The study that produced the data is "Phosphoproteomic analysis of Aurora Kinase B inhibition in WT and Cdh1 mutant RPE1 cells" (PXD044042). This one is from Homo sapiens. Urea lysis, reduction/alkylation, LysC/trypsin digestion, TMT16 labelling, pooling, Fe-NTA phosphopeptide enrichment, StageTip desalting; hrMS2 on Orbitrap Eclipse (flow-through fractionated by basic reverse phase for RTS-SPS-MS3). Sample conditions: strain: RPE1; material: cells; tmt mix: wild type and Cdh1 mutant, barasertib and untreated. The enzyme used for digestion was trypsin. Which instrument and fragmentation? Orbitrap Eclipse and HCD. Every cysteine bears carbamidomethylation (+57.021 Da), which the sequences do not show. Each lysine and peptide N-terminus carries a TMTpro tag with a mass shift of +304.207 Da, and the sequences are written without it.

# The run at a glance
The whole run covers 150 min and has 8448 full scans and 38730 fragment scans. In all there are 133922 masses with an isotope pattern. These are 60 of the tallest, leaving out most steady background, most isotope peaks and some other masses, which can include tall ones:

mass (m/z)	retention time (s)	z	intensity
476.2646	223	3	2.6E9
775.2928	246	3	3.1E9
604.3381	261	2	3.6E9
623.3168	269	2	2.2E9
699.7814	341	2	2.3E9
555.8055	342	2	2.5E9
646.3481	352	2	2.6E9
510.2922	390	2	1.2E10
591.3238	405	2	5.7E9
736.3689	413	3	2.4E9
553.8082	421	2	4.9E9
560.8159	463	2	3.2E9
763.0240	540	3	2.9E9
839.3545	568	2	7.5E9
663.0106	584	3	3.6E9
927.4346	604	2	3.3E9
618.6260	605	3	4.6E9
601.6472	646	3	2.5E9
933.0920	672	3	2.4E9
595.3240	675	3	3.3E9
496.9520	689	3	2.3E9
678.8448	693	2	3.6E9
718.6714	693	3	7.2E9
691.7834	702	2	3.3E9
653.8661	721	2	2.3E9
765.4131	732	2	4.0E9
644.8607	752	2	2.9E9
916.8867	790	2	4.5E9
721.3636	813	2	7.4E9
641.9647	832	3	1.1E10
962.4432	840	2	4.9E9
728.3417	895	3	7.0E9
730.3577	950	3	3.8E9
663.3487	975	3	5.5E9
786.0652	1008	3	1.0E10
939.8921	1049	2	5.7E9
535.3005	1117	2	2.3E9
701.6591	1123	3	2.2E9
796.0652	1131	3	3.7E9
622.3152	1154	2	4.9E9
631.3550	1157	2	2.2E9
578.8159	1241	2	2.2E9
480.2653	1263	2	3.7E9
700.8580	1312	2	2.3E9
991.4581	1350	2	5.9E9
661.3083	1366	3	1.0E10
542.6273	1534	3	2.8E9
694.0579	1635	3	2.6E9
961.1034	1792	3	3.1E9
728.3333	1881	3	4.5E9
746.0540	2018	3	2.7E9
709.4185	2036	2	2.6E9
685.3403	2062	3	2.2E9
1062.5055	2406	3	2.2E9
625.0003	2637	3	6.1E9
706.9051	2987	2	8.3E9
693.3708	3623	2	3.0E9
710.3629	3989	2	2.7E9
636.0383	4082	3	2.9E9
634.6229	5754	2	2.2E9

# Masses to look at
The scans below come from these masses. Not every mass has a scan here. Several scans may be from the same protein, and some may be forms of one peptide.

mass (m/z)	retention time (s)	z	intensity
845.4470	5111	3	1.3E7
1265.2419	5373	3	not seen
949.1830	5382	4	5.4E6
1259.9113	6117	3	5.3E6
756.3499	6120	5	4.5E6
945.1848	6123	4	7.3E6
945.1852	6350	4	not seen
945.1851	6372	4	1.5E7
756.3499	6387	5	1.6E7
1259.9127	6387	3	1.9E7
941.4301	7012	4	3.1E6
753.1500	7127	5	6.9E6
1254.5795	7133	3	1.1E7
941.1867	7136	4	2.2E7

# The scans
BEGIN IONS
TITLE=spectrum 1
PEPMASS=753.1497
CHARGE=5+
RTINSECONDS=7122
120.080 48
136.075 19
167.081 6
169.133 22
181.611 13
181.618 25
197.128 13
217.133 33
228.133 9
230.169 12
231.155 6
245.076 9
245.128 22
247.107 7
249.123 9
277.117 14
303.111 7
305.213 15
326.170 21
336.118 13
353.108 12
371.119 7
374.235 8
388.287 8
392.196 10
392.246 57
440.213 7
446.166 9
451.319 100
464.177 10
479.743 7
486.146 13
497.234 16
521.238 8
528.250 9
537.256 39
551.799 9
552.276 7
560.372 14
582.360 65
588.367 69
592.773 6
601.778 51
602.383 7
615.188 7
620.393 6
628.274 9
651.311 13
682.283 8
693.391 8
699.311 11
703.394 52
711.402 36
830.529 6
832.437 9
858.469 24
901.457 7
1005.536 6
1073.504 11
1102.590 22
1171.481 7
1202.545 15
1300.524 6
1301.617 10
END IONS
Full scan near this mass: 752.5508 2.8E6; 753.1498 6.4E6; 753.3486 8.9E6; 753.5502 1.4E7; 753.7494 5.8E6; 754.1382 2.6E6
Matched peaks: 451.319 [y1 +K]; 582.360 [y2 +M]; 711.402 [y3 +E]; 858.469 [y4 +F]; 1005.536 [y5 +F]; 1102.590 [y6 +P]; 551.799 [y6^2+]; 392.246 [b1 +S]; 588.367 [b3 +PV]; 703.394 [b4 +D]; 832.437 [b5 +E]; 1171.481 [b8 +S[+79.9663]GD]; 1300.524 [b9 +E]; 693.391 [y3-18]; 901.457 [b6-98]; 1073.504 [b8-98]; 1202.545 [b9-98]; 1301.617 [b10-98]; 560.372 [a3]; 169.133 [internal-PV-28]; 197.128 [internal-PV]; 217.133 [internal-PF-28]; 228.133 [internal-VQ]; 245.076 [internal-DE]; 245.128 [internal-PF]; 249.123 [internal-FE-28]; 277.117 [internal-FE]; 303.111 [internal-NGM]; 326.170 [internal-PVE]; 336.118 [internal-YGD]; 392.196 [internal-PFF]; 440.213 [internal-PVEN]; 464.177 [internal-QYGD]; 497.234 [internal-PVENG]; 521.238 [internal-PFFE]; 628.274 [internal-PVENGM]; 120.080 [imm F]; 136.075 [imm Y]; 305.213 [intact tag]
Call: SPVDES[+79.9663]GDEVQYGDVPVENGMAPFFEMK
Conf.: 99%
Close rivals: nothing close

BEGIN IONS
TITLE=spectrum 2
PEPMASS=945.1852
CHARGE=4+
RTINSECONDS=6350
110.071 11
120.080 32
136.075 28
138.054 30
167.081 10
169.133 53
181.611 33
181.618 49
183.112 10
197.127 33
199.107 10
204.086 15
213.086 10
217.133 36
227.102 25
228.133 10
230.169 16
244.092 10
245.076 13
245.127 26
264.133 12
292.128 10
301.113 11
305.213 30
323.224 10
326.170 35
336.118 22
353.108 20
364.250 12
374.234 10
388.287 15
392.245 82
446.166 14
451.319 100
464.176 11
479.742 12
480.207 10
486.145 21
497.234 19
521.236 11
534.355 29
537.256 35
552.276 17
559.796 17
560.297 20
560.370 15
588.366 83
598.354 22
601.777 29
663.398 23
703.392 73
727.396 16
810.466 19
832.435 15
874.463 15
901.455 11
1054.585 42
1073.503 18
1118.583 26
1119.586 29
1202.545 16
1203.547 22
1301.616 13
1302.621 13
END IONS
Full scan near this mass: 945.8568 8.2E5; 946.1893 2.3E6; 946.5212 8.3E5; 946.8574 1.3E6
Against scan 1, this peptide measures about 16.00 Da heavier. Shared peaks include scan 1's b1, b3, b4, b5 and y1. Shifted by that mass, divided by the ion's charge: that scan's y2 to 598.354, y3 to 727.396, y4 to 874.463, y6 to 1118.583, y6^2+ to 559.796.
Matched peaks: 451.319 [y1 +K]; 598.354 [y2 +M[+15.9949]]; 727.396 [y3 +E]; 874.463 [y4 +F]; 1118.583 [y6 +PF]; 559.796 [y6^2+]; 392.245 [b1 +S]; 588.366 [b3 +PV]; 703.392 [b4 +D]; 832.435 [b5 +E]; 534.355 [y2-64]; 663.398 [y3-64]; 810.466 [y4-64]; 1054.585 [y6-64]; 901.455 [b6-98]; 1073.503 [b8-98]; 1202.545 [b9-98]; 1301.616 [b10-98]; 364.250 [a1]; 560.370 [a3]; 301.113 [internal-ENG]; 326.170 [internal-PVE]; 336.118 [internal-YGD]; 464.176 [internal-QYGD]; 497.234 [internal-PVENG]; 521.236 [internal-PFFE]; 120.080 [imm F]; 136.075 [imm Y]; 305.213 [intact tag]; 560.297 [y6^2+ iso1]; 1119.586 [y6 iso1]; 1203.547 [b9-98 iso1]; 1302.621 [b10-98 iso1]
Call: SPVDES[+79.9663]GDEVQYGDVPVENGMAPFFEM[+15.9949]K
Conf.: 90%
Close rivals: nothing close

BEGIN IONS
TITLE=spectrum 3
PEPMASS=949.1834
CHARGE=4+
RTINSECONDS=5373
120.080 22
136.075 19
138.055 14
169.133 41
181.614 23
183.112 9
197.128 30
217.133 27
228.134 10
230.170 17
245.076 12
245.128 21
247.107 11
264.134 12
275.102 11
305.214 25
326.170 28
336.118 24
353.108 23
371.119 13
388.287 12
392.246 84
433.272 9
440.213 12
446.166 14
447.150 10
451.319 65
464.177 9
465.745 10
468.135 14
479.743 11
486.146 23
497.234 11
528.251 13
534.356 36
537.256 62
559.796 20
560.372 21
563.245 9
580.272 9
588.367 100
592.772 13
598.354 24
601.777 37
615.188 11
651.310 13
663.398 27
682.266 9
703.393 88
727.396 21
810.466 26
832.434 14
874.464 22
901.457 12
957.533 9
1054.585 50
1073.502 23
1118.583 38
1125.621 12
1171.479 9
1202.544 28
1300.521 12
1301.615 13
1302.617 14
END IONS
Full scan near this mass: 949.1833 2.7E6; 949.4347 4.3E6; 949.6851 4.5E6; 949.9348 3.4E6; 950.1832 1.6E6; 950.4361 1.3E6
Compared with scan 2, this peptide measures about 15.99 Da heavier. The peaks in common include scan 2's b4, b5, y1, y2, y3, y4, y6 and y6^2+.
Matched peaks: 451.319 [y1 +K]; 598.354 [y2 +M[+15.9949]]; 727.396 [y3 +E]; 874.464 [y4 +F]; 1118.583 [y6 +PF]; 559.796 [y6^2+]; 392.246 [b1 +S]; 588.367 [b3 +PV]; 703.393 [b4 +D]; 832.434 [b5 +E]; 1171.479 [b8 +S[+79.9663]GD]; 1300.521 [b9 +E]; 534.356 [y2-64]; 663.398 [y3-64]; 810.466 [y4-64]; 957.533 [y5-64]; 1054.585 [y6-64]; 1125.621 [y7-64]; 901.457 [b6-98]; 1073.502 [b8-98]; 1202.544 [b9-98]; 1301.615 [b10-98]; 560.372 [a3]; 169.133 [internal-PV-28]; 197.128 [internal-PV]; 217.133 [internal-PF-28]; 228.134 [internal-VQ]; 245.076 [internal-DE]; 245.128 [internal-PF]; 326.170 [internal-PVE]; 336.118 [internal-YGD]; 440.213 [internal-PVEN]; 464.177 [internal-QYGD]; 497.234 [internal-PVENG]; 120.080 [imm F]; 136.075 [imm Y]; 305.214 [intact tag]; 1302.617 [b10-98 iso1]
Call: SPVDES[+79.9663]GDEVQYGDVPVENGM[+15.9949]APFFEM[+15.9949]K
Conf.: 90%
Close rivals: nothing close

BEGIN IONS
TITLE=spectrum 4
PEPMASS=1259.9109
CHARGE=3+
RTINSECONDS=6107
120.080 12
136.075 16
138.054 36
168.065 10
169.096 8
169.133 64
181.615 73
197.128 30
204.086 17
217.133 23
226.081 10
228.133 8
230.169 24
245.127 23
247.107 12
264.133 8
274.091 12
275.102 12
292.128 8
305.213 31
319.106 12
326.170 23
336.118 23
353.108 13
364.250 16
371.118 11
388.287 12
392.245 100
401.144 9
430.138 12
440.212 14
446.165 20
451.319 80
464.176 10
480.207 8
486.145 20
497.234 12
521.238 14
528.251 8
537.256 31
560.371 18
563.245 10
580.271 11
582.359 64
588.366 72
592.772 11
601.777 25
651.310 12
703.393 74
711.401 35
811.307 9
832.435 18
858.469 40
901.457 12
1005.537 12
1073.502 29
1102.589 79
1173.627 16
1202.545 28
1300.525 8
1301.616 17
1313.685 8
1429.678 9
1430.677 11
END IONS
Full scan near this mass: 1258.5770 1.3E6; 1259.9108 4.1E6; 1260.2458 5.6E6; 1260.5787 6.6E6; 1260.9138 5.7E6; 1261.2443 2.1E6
Same neutral mass as scan 2, at another charge, but 4 min earlier. A modification may sit on another residue here, which would move the fragments between the two sites. The peaks in common include scan 2's b1, b3, b4, b5 and y1.
Matched peaks: 451.319 [y1 +K]; 582.359 [y2 +M]; 711.401 [y3 +E]; 858.469 [y4 +F]; 1005.537 [y5 +F]; 1102.589 [y6 +P]; 1173.627 [y7 +A]; 392.245 [b1 +S]; 588.366 [b3 +PV]; 703.393 [b4 +D]; 832.435 [b5 +E]; 1300.525 [b9]; 1313.685 [y9-64]; 901.457 [b6-98]; 1073.502 [b8-98]; 1202.545 [b9-98]; 1301.616 [b10-98]; 1429.678 [b11-98]; 364.250 [a1]; 560.371 [a3]; 169.096 [internal-AP]; 169.133 [internal-PV-28]; 197.128 [internal-PV]; 217.133 [internal-PF-28]; 228.133 [internal-VQ]; 245.127 [internal-PF]; 264.133 [internal-QY-28]; 292.128 [internal-QY]; 319.106 [internal-NGM[+15.9949]]; 326.170 [internal-PVE]; 336.118 [internal-YGD]; 440.212 [internal-PVEN]; 464.176 [internal-QYGD]; 497.234 [internal-PVENG]; 521.238 [internal-PFFE]; 120.080 [imm F]; 136.075 [imm Y]; 305.213 [intact tag]; 1430.677 [b11-98 iso1]
Call: SPVDES[+79.9663]GDEVQYGDVPVENGM[+15.9949]APFFEMK
Conf.: 99%
Close rivals: nothing close

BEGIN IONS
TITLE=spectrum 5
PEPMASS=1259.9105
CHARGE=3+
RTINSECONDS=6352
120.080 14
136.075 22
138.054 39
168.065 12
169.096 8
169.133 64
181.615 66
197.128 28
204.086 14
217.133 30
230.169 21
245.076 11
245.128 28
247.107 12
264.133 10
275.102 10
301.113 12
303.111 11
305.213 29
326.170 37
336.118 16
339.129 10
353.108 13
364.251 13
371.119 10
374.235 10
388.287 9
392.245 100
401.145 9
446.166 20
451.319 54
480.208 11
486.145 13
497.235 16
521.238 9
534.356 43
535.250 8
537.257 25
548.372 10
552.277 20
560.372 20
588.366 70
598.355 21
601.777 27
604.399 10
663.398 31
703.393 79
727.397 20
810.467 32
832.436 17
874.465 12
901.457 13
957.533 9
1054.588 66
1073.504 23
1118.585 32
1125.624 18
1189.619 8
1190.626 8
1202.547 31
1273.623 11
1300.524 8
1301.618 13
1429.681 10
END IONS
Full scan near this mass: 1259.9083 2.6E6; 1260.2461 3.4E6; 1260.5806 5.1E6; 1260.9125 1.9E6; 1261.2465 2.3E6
Same precursor as scan 4, but 4 min later. A modification may sit on another residue here, which would move the fragments between the two sites. Shared peaks include that scan's b1, b3, b4, b5, b9 and y1.
Matched peaks: 451.319 [y1 +K]; 598.355 [y2 +M[+15.9949]]; 727.397 [y3 +E]; 874.465 [y4 +F]; 1118.585 [y6 +PF]; 1189.619 [y7 +A]; 392.245 [b1 +S]; 588.366 [b3 +PV]; 703.393 [b4 +D]; 832.436 [b5 +E]; 1300.524 [b9]; 534.356 [y2-64]; 663.398 [y3-64]; 810.467 [y4-64]; 957.533 [y5-64]; 1054.588 [y6-64]; 1125.624 [y7-64]; 901.457 [b6-98]; 1073.504 [b8-98]; 1202.547 [b9-98]; 1301.618 [b10-98]; 1429.681 [b11-98]; 364.251 [a1]; 560.372 [a3]; 301.113 [internal-ENG]; 303.111 [internal-NGM]; 326.170 [internal-PVE]; 336.118 [internal-YGD]; 497.235 [internal-PVENG]; 521.238 [internal-PFFE]; 120.080 [imm F]; 136.075 [imm Y]; 305.213 [intact tag]; 1190.626 [y7 iso1]
Call: SPVDES[+79.9663]GDEVQYGDVPVENGMAPFFEM[+15.9949]K
Conf.: 99%
Close rivals: nothing close

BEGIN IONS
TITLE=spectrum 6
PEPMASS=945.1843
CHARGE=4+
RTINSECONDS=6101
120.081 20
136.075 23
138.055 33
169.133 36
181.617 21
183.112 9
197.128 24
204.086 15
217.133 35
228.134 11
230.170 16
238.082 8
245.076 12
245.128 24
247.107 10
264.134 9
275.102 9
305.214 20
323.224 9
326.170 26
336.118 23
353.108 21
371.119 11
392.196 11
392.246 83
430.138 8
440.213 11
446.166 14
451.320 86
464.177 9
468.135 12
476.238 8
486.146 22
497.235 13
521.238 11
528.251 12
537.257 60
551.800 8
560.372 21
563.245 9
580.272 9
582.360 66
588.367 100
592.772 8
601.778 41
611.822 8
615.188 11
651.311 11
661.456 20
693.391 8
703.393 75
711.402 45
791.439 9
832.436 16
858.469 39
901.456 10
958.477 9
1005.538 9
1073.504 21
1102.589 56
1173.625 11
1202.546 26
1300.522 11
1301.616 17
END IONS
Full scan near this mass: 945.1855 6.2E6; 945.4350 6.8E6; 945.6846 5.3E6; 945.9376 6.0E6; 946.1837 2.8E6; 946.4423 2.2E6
Same neutral mass as scan 5, in a different charge state, but 4 min earlier. A modification may sit on another residue here, which would move the fragments between the two sites. The peaks in common include scan 5's b1, b3, b4, b5, b9 and y1.
Matched peaks: 451.320 [y1 +K]; 582.360 [y2 +M]; 711.402 [y3 +E]; 858.469 [y4 +F]; 1005.538 [y5 +F]; 1102.589 [y6 +P]; 551.800 [y6^2+]; 1173.625 [y7 +A]; 958.477 [y14^2+]; 392.246 [b1 +S]; 588.367 [b3 +PV]; 703.393 [b4 +D]; 832.436 [b5 +E]; 1300.522 [b9]; 693.391 [y3-18]; 901.456 [b6-98]; 1073.504 [b8-98]; 1202.546 [b9-98]; 1301.616 [b10-98]; 560.372 [a3]; 169.133 [internal-PV-28]; 197.128 [internal-PV]; 217.133 [internal-PF-28]; 228.134 [internal-VQ]; 245.076 [internal-DE]; 245.128 [internal-PF]; 326.170 [internal-PVE]; 336.118 [internal-YGD]; 392.196 [internal-PFF]; 440.213 [internal-PVEN]; 464.177 [internal-QYGD]; 497.235 [internal-PVENG]; 521.238 [internal-PFFE]; 120.081 [imm F]; 136.075 [imm Y]; 305.214 [intact tag]
Call: SPVDES[+79.9663]GDEVQYGDVPVENGM[+15.9949]APFFEMK
Conf.: 99%
Close rivals: nothing close

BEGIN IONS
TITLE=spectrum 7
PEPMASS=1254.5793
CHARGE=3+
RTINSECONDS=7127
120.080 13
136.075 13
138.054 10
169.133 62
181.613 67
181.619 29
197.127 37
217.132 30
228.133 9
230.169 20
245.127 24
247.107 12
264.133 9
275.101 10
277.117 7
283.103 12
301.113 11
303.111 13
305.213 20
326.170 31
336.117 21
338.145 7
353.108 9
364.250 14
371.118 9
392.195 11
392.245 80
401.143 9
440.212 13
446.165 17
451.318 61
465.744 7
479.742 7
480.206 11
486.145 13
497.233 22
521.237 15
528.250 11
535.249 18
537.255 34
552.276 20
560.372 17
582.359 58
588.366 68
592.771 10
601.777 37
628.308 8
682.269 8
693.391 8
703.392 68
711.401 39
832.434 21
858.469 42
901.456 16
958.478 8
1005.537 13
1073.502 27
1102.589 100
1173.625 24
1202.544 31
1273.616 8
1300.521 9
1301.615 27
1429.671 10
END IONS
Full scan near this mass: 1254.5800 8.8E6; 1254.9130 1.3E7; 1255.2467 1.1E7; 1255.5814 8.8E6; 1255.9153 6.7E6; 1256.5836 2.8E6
The same neutral mass as scan 1, in a different charge state and at about the same time. The peaks in common include that scan's b5, b9, y1, y2, y3, y4, y5 and y6.
Matched peaks: 451.318 [y1 +K]; 582.359 [y2 +M]; 711.401 [y3 +E]; 858.469 [y4 +F]; 1005.537 [y5 +F]; 1102.589 [y6 +P]; 1173.625 [y7 +A]; 392.245 [b1 +S]; 588.366 [b3 +PV]; 703.392 [b4 +D]; 832.434 [b5 +E]; 1300.521 [b9]; 693.391 [y3-18]; 901.456 [b6-98]; 958.478 [b7-98]; 1073.502 [b8-98]; 1202.544 [b9-98]; 1301.615 [b10-98]; 1429.671 [b11-98]; 364.250 [a1]; 560.372 [a3]; 169.133 [internal-PV-28]; 197.127 [internal-PV]; 217.132 [internal-PF-28]; 228.133 [internal-VQ]; 245.127 [internal-PF]; 277.117 [internal-FE]; 283.103 [internal-ENG-18]; 301.113 [internal-ENG]; 303.111 [internal-NGM]; 326.170 [internal-PVE]; 336.117 [internal-YGD]; 392.195 [internal-PFF]; 440.212 [internal-PVEN]; 497.233 [internal-PVENG]; 521.237 [internal-PFFE]; 120.080 [imm F]; 136.075 [imm Y]; 305.213 [intact tag]
Call: SPVDES[+79.9663]GDEVQYGDVPVENGMAPFFEMK
Conf.: 99%
Close rivals: nothing close

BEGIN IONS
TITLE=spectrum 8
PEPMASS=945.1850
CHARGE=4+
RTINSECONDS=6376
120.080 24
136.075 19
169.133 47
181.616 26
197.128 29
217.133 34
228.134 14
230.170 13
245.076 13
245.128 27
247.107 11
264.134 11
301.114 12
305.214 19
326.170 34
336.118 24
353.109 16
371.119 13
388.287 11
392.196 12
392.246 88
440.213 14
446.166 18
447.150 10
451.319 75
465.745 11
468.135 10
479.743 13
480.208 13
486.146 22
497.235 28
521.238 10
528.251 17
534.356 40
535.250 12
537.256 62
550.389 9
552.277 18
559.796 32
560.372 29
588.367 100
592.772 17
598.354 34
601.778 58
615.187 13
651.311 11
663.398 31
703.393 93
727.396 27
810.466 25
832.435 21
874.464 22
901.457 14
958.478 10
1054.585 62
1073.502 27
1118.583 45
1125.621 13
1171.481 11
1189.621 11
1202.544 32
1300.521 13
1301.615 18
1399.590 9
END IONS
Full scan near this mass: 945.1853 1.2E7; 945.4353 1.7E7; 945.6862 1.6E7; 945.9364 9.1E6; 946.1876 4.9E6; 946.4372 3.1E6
The same neutral mass as scan 4, in a different charge state, but 4 min later. A modification may sit on another residue here, which would move the fragments between the two sites. Recurring here: scan 4's b1, b3, b4, b5, b9 and y1.
Matched peaks: 451.319 [y1 +K]; 598.354 [y2 +M[+15.9949]]; 727.396 [y3 +E]; 874.464 [y4 +F]; 1118.583 [y6 +PF]; 559.796 [y6^2+]; 1189.621 [y7 +A]; 958.478 [y14^2+]; 392.246 [b1 +S]; 588.367 [b3 +PV]; 703.393 [b4 +D]; 832.435 [b5 +E]; 1171.481 [b8 +S[+79.9663]GD]; 1300.521 [b9 +E]; 1399.590 [b10 +V]; 534.356 [y2-64]; 663.398 [y3-64]; 810.466 [y4-64]; 1054.585 [y6-64]; 1125.621 [y7-64]; 901.457 [b6-98]; 1073.502 [b8-98]; 1202.544 [b9-98]; 1301.615 [b10-98]; 560.372 [a3]; 169.133 [internal-PV-28]; 197.128 [internal-PV]; 217.133 [internal-PF-28]; 228.134 [internal-VQ]; 245.076 [internal-DE]; 245.128 [internal-PF]; 301.114 [internal-ENG]; 326.170 [internal-PVE]; 336.118 [internal-YGD]; 392.196 [internal-PFF]; 440.213 [internal-PVEN]; 497.235 [internal-PVENG]; 521.238 [internal-PFFE]; 120.080 [imm F]; 136.075 [imm Y]; 305.214 [intact tag]
Call: SPVDES[+79.9663]GDEVQYGDVPVENGMAPFFEM[+15.9949]K
Conf.: 99%
Close rivals: nothing close

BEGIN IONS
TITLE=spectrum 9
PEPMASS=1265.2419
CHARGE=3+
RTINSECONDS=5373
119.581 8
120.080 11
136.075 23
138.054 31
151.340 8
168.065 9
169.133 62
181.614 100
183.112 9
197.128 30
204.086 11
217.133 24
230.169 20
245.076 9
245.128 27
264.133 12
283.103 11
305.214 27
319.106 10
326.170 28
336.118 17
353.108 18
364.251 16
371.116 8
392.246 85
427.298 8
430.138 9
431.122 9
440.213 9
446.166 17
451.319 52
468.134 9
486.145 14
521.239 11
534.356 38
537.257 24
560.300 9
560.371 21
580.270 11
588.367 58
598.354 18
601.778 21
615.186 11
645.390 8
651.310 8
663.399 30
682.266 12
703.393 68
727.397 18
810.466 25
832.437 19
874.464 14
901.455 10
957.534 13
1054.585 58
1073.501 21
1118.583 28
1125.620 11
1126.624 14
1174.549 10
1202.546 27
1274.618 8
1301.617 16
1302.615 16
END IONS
Same neutral mass as scan 3, in a different charge state and at about the same time. Recurring here: scan 3's b3, b4, b5, y1, y2, y3, y4 and y6.
Matched peaks: 451.319 [y1 +K]; 598.354 [y2 +M[+15.9949]]; 727.397 [y3 +E]; 874.464 [y4 +F]; 1118.583 [y6 +PF]; 392.246 [b1 +S]; 588.367 [b3 +PV]; 703.393 [b4 +D]; 832.437 [b5 +E]; 534.356 [y2-64]; 663.399 [y3-64]; 810.466 [y4-64]; 957.534 [y5-64]; 1054.585 [y6-64]; 1125.620 [y7-64]; 901.455 [b6-98]; 1073.501 [b8-98]; 1202.546 [b9-98]; 1301.617 [b10-98]; 364.251 [a1]; 560.371 [a3]; 319.106 [internal-NGM[+15.9949]]; 326.170 [internal-PVE]; 336.118 [internal-YGD]; 440.213 [internal-PVEN]; 521.239 [internal-PFFE]; 120.080 [imm F]; 136.075 [imm Y]; 305.214 [intact tag]; 1126.624 [y7-64 iso1]; 1302.615 [b10-98 iso1]
Call: SPVDES[+79.9663]GDEVQYGDVPVENGM[+15.9949]APFFEM[+15.9949]K
Conf.: 90%
Close rivals: nothing close

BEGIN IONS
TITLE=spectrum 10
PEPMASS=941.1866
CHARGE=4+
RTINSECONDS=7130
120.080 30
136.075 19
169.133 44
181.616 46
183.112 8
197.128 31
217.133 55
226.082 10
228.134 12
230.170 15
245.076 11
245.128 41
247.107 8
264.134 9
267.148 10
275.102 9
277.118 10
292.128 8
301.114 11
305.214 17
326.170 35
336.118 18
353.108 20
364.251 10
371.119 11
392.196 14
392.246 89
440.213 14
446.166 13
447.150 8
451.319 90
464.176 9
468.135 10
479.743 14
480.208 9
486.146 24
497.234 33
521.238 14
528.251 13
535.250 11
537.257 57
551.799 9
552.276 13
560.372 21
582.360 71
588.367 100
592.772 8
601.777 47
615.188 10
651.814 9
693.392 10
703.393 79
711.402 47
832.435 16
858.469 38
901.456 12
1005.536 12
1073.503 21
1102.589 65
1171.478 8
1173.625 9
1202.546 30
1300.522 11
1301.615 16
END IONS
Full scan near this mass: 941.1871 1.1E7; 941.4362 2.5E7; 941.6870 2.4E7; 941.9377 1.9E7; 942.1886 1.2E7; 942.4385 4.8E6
The same neutral mass as scan 7, at another charge and at about the same time. Recurring here: that scan's b9, y1, y2, y3, y4, y5, y6 and y7.
Matched peaks: 451.319 [y1 +K]; 582.360 [y2 +M]; 711.402 [y3 +E]; 858.469 [y4 +F]; 1005.536 [y5 +F]; 1102.589 [y6 +P]; 551.799 [y6^2+]; 1173.625 [y7 +A]; 392.246 [b1 +S]; 588.367 [b3 +PV]; 703.393 [b4 +D]; 832.435 [b5 +E]; 1171.478 [b8 +S[+79.9663]GD]; 1300.522 [b9 +E]; 693.392 [y3-18]; 901.456 [b6-98]; 1073.503 [b8-98]; 1202.546 [b9-98]; 1301.615 [b10-98]; 364.251 [a1]; 560.372 [a3]; 169.133 [internal-PV-28]; 197.128 [internal-PV]; 217.133 [internal-PF-28]; 228.134 [internal-VQ]; 245.076 [internal-DE]; 245.128 [internal-PF]; 264.134 [internal-QY-28]; 277.118 [internal-FE]; 292.128 [internal-QY]; 301.114 [internal-ENG]; 326.170 [internal-PVE]; 336.118 [internal-YGD]; 392.196 [internal-PFF]; 440.213 [internal-PVEN]; 464.176 [internal-QYGD]; 497.234 [internal-PVENG]; 521.238 [internal-PFFE]; 120.080 [imm F]; 136.075 [imm Y]; 305.214 [intact tag]
Call: SPVDES[+79.9663]GDEVQYGDVPVENGMAPFFEMK
Conf.: 99%
Close rivals: nothing close

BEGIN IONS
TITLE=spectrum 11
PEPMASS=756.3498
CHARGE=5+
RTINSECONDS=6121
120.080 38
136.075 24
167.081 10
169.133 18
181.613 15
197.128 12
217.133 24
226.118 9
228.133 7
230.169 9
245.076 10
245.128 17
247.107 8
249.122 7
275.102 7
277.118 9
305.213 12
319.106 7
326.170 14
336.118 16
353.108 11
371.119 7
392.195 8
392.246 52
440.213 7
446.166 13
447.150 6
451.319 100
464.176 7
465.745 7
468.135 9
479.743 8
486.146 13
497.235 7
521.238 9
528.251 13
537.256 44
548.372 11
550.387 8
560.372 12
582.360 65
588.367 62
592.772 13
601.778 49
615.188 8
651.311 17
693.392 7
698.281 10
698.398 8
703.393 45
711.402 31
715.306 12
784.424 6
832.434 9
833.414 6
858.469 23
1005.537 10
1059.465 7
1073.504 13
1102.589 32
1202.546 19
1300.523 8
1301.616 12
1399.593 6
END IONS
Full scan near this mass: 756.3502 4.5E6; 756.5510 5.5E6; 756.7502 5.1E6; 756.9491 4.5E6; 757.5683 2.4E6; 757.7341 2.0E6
Same neutral mass as scan 2, in a different charge state, but 4 min earlier. A modification may sit on another residue here, which would move the fragments between the two sites. The peaks in common include that scan's b1, b3, b4, b5 and y1.
Matched peaks: 451.319 [y1 +K]; 582.360 [y2 +M]; 711.402 [y3 +E]; 858.469 [y4 +F]; 1005.537 [y5 +F]; 1102.589 [y6 +P]; 392.246 [b1 +S]; 588.367 [b3 +PV]; 703.393 [b4 +D]; 832.434 [b5 +E]; 1300.523 [b9]; 1399.593 [b10 +V]; 693.392 [y3-18]; 1073.504 [b8-98]; 1202.546 [b9-98]; 1301.616 [b10-98]; 560.372 [a3]; 169.133 [internal-PV-28]; 197.128 [internal-PV]; 217.133 [internal-PF-28]; 228.133 [internal-VQ]; 245.076 [internal-DE]; 245.128 [internal-PF]; 249.122 [internal-FE-28]; 277.118 [internal-FE]; 319.106 [internal-NGM[+15.9949]]; 326.170 [internal-PVE]; 336.118 [internal-YGD]; 392.195 [internal-PFF]; 440.213 [internal-PVEN]; 464.176 [internal-QYGD]; 497.235 [internal-PVENG]; 521.238 [internal-PFFE]; 120.080 [imm F]; 136.075 [imm Y]; 305.213 [intact tag]
Call: SPVDES[+79.9663]GDEVQYGDVPVENGM[+15.9949]APFFEMK
Conf.: 90%
Close rivals: nothing close

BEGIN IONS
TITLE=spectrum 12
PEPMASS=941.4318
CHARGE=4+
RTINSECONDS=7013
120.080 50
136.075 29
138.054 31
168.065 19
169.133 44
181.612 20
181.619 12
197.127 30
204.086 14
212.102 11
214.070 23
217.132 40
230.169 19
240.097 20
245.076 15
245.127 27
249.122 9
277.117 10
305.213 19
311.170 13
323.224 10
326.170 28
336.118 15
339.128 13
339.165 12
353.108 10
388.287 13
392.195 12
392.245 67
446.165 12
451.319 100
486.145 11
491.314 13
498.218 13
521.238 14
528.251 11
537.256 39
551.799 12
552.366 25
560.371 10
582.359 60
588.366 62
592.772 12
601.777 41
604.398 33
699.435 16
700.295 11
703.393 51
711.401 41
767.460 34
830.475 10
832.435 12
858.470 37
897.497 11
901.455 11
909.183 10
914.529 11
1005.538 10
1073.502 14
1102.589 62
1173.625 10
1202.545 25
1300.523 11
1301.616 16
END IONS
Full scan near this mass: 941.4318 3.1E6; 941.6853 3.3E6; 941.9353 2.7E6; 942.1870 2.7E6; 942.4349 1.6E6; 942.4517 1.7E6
Compared with scan 10, this peptide measures about 0.98 Da heavier. The peaks in common include scan 10's y1, y2, y3, y4, y5, y6, y6^2+ and y7.
Matched peaks: 451.319 [y1 +K]; 582.359 [y2 +M]; 711.401 [y3 +E]; 858.470 [y4 +F]; 1005.538 [y5 +F]; 1102.589 [y6 +P]; 551.799 [y6^2+]; 1173.625 [y7 +A]; 392.245 [b1 +S]; 588.366 [b3 +PV]; 703.393 [b4 +D]; 832.435 [b5 +E]; 1300.523 [b9]; 1073.502 [b8-98]; 1202.545 [b9-98]; 1301.616 [b10-98]; 560.371 [a3]; 169.133 [internal-PV-28]; 197.127 [internal-PV]; 217.132 [internal-PF-28]; 245.076 [internal-DE]; 245.127 [internal-PF]; 249.122 [internal-FE-28]; 277.117 [internal-FE]; 326.170 [internal-PVE]; 336.118 [internal-YGD]; 392.195 [internal-PFF]; 498.218 [internal-PVEN[+0.9840]G]; 521.238 [internal-PFFE]; 120.080 [imm F]; 136.075 [imm Y]; 305.213 [intact tag]
Call: SPVDES[+79.9663]GDEVQYGDVPVEN[+0.9840]GMAPFFEMK
Conf.: 70%
Close rivals: SPVDES[+79.9663]GDEVQ[+0.9840]YGDVPVENGMAPFFEMK, 15%

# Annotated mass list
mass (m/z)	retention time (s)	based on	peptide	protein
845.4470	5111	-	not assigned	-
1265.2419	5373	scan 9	SPVDES[+79.9663]GDEVQYGDVPVENGM[+15.9949]APFFEM[+15.9949]K	PALLD
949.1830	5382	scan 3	SPVDES[+79.9663]GDEVQYGDVPVENGM[+15.9949]APFFEM[+15.9949]K	PALLD
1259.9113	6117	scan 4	SPVDES[+79.9663]GDEVQYGDVPVENGM[+15.9949]APFFEMK	PALLD
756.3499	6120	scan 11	SPVDES[+79.9663]GDEVQYGDVPVENGM[+15.9949]APFFEMK	PALLD
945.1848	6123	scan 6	SPVDES[+79.9663]GDEVQYGDVPVENGM[+15.9949]APFFEMK	PALLD
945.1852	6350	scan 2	SPVDES[+79.9663]GDEVQYGDVPVENGMAPFFEM[+15.9949]K	PALLD
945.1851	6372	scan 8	SPVDES[+79.9663]GDEVQYGDVPVENGMAPFFEM[+15.9949]K	PALLD
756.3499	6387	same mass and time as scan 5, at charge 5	SPVDES[+79.9663]GDEVQYGDVPVENGMAPFFEM[+15.9949]K	PALLD
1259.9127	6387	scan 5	SPVDES[+79.9663]GDEVQYGDVPVENGMAPFFEM[+15.9949]K	PALLD
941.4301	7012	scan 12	SPVDES[+79.9663]GDEVQYGDVPVEN[+0.9840]GMAPFFEMK (uncertain)	PALLD
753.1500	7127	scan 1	SPVDES[+79.9663]GDEVQYGDVPVENGMAPFFEMK	PALLD
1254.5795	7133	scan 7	SPVDES[+79.9663]GDEVQYGDVPVENGMAPFFEMK	PALLD
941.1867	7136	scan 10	SPVDES[+79.9663]GDEVQYGDVPVENGMAPFFEMK	PALLD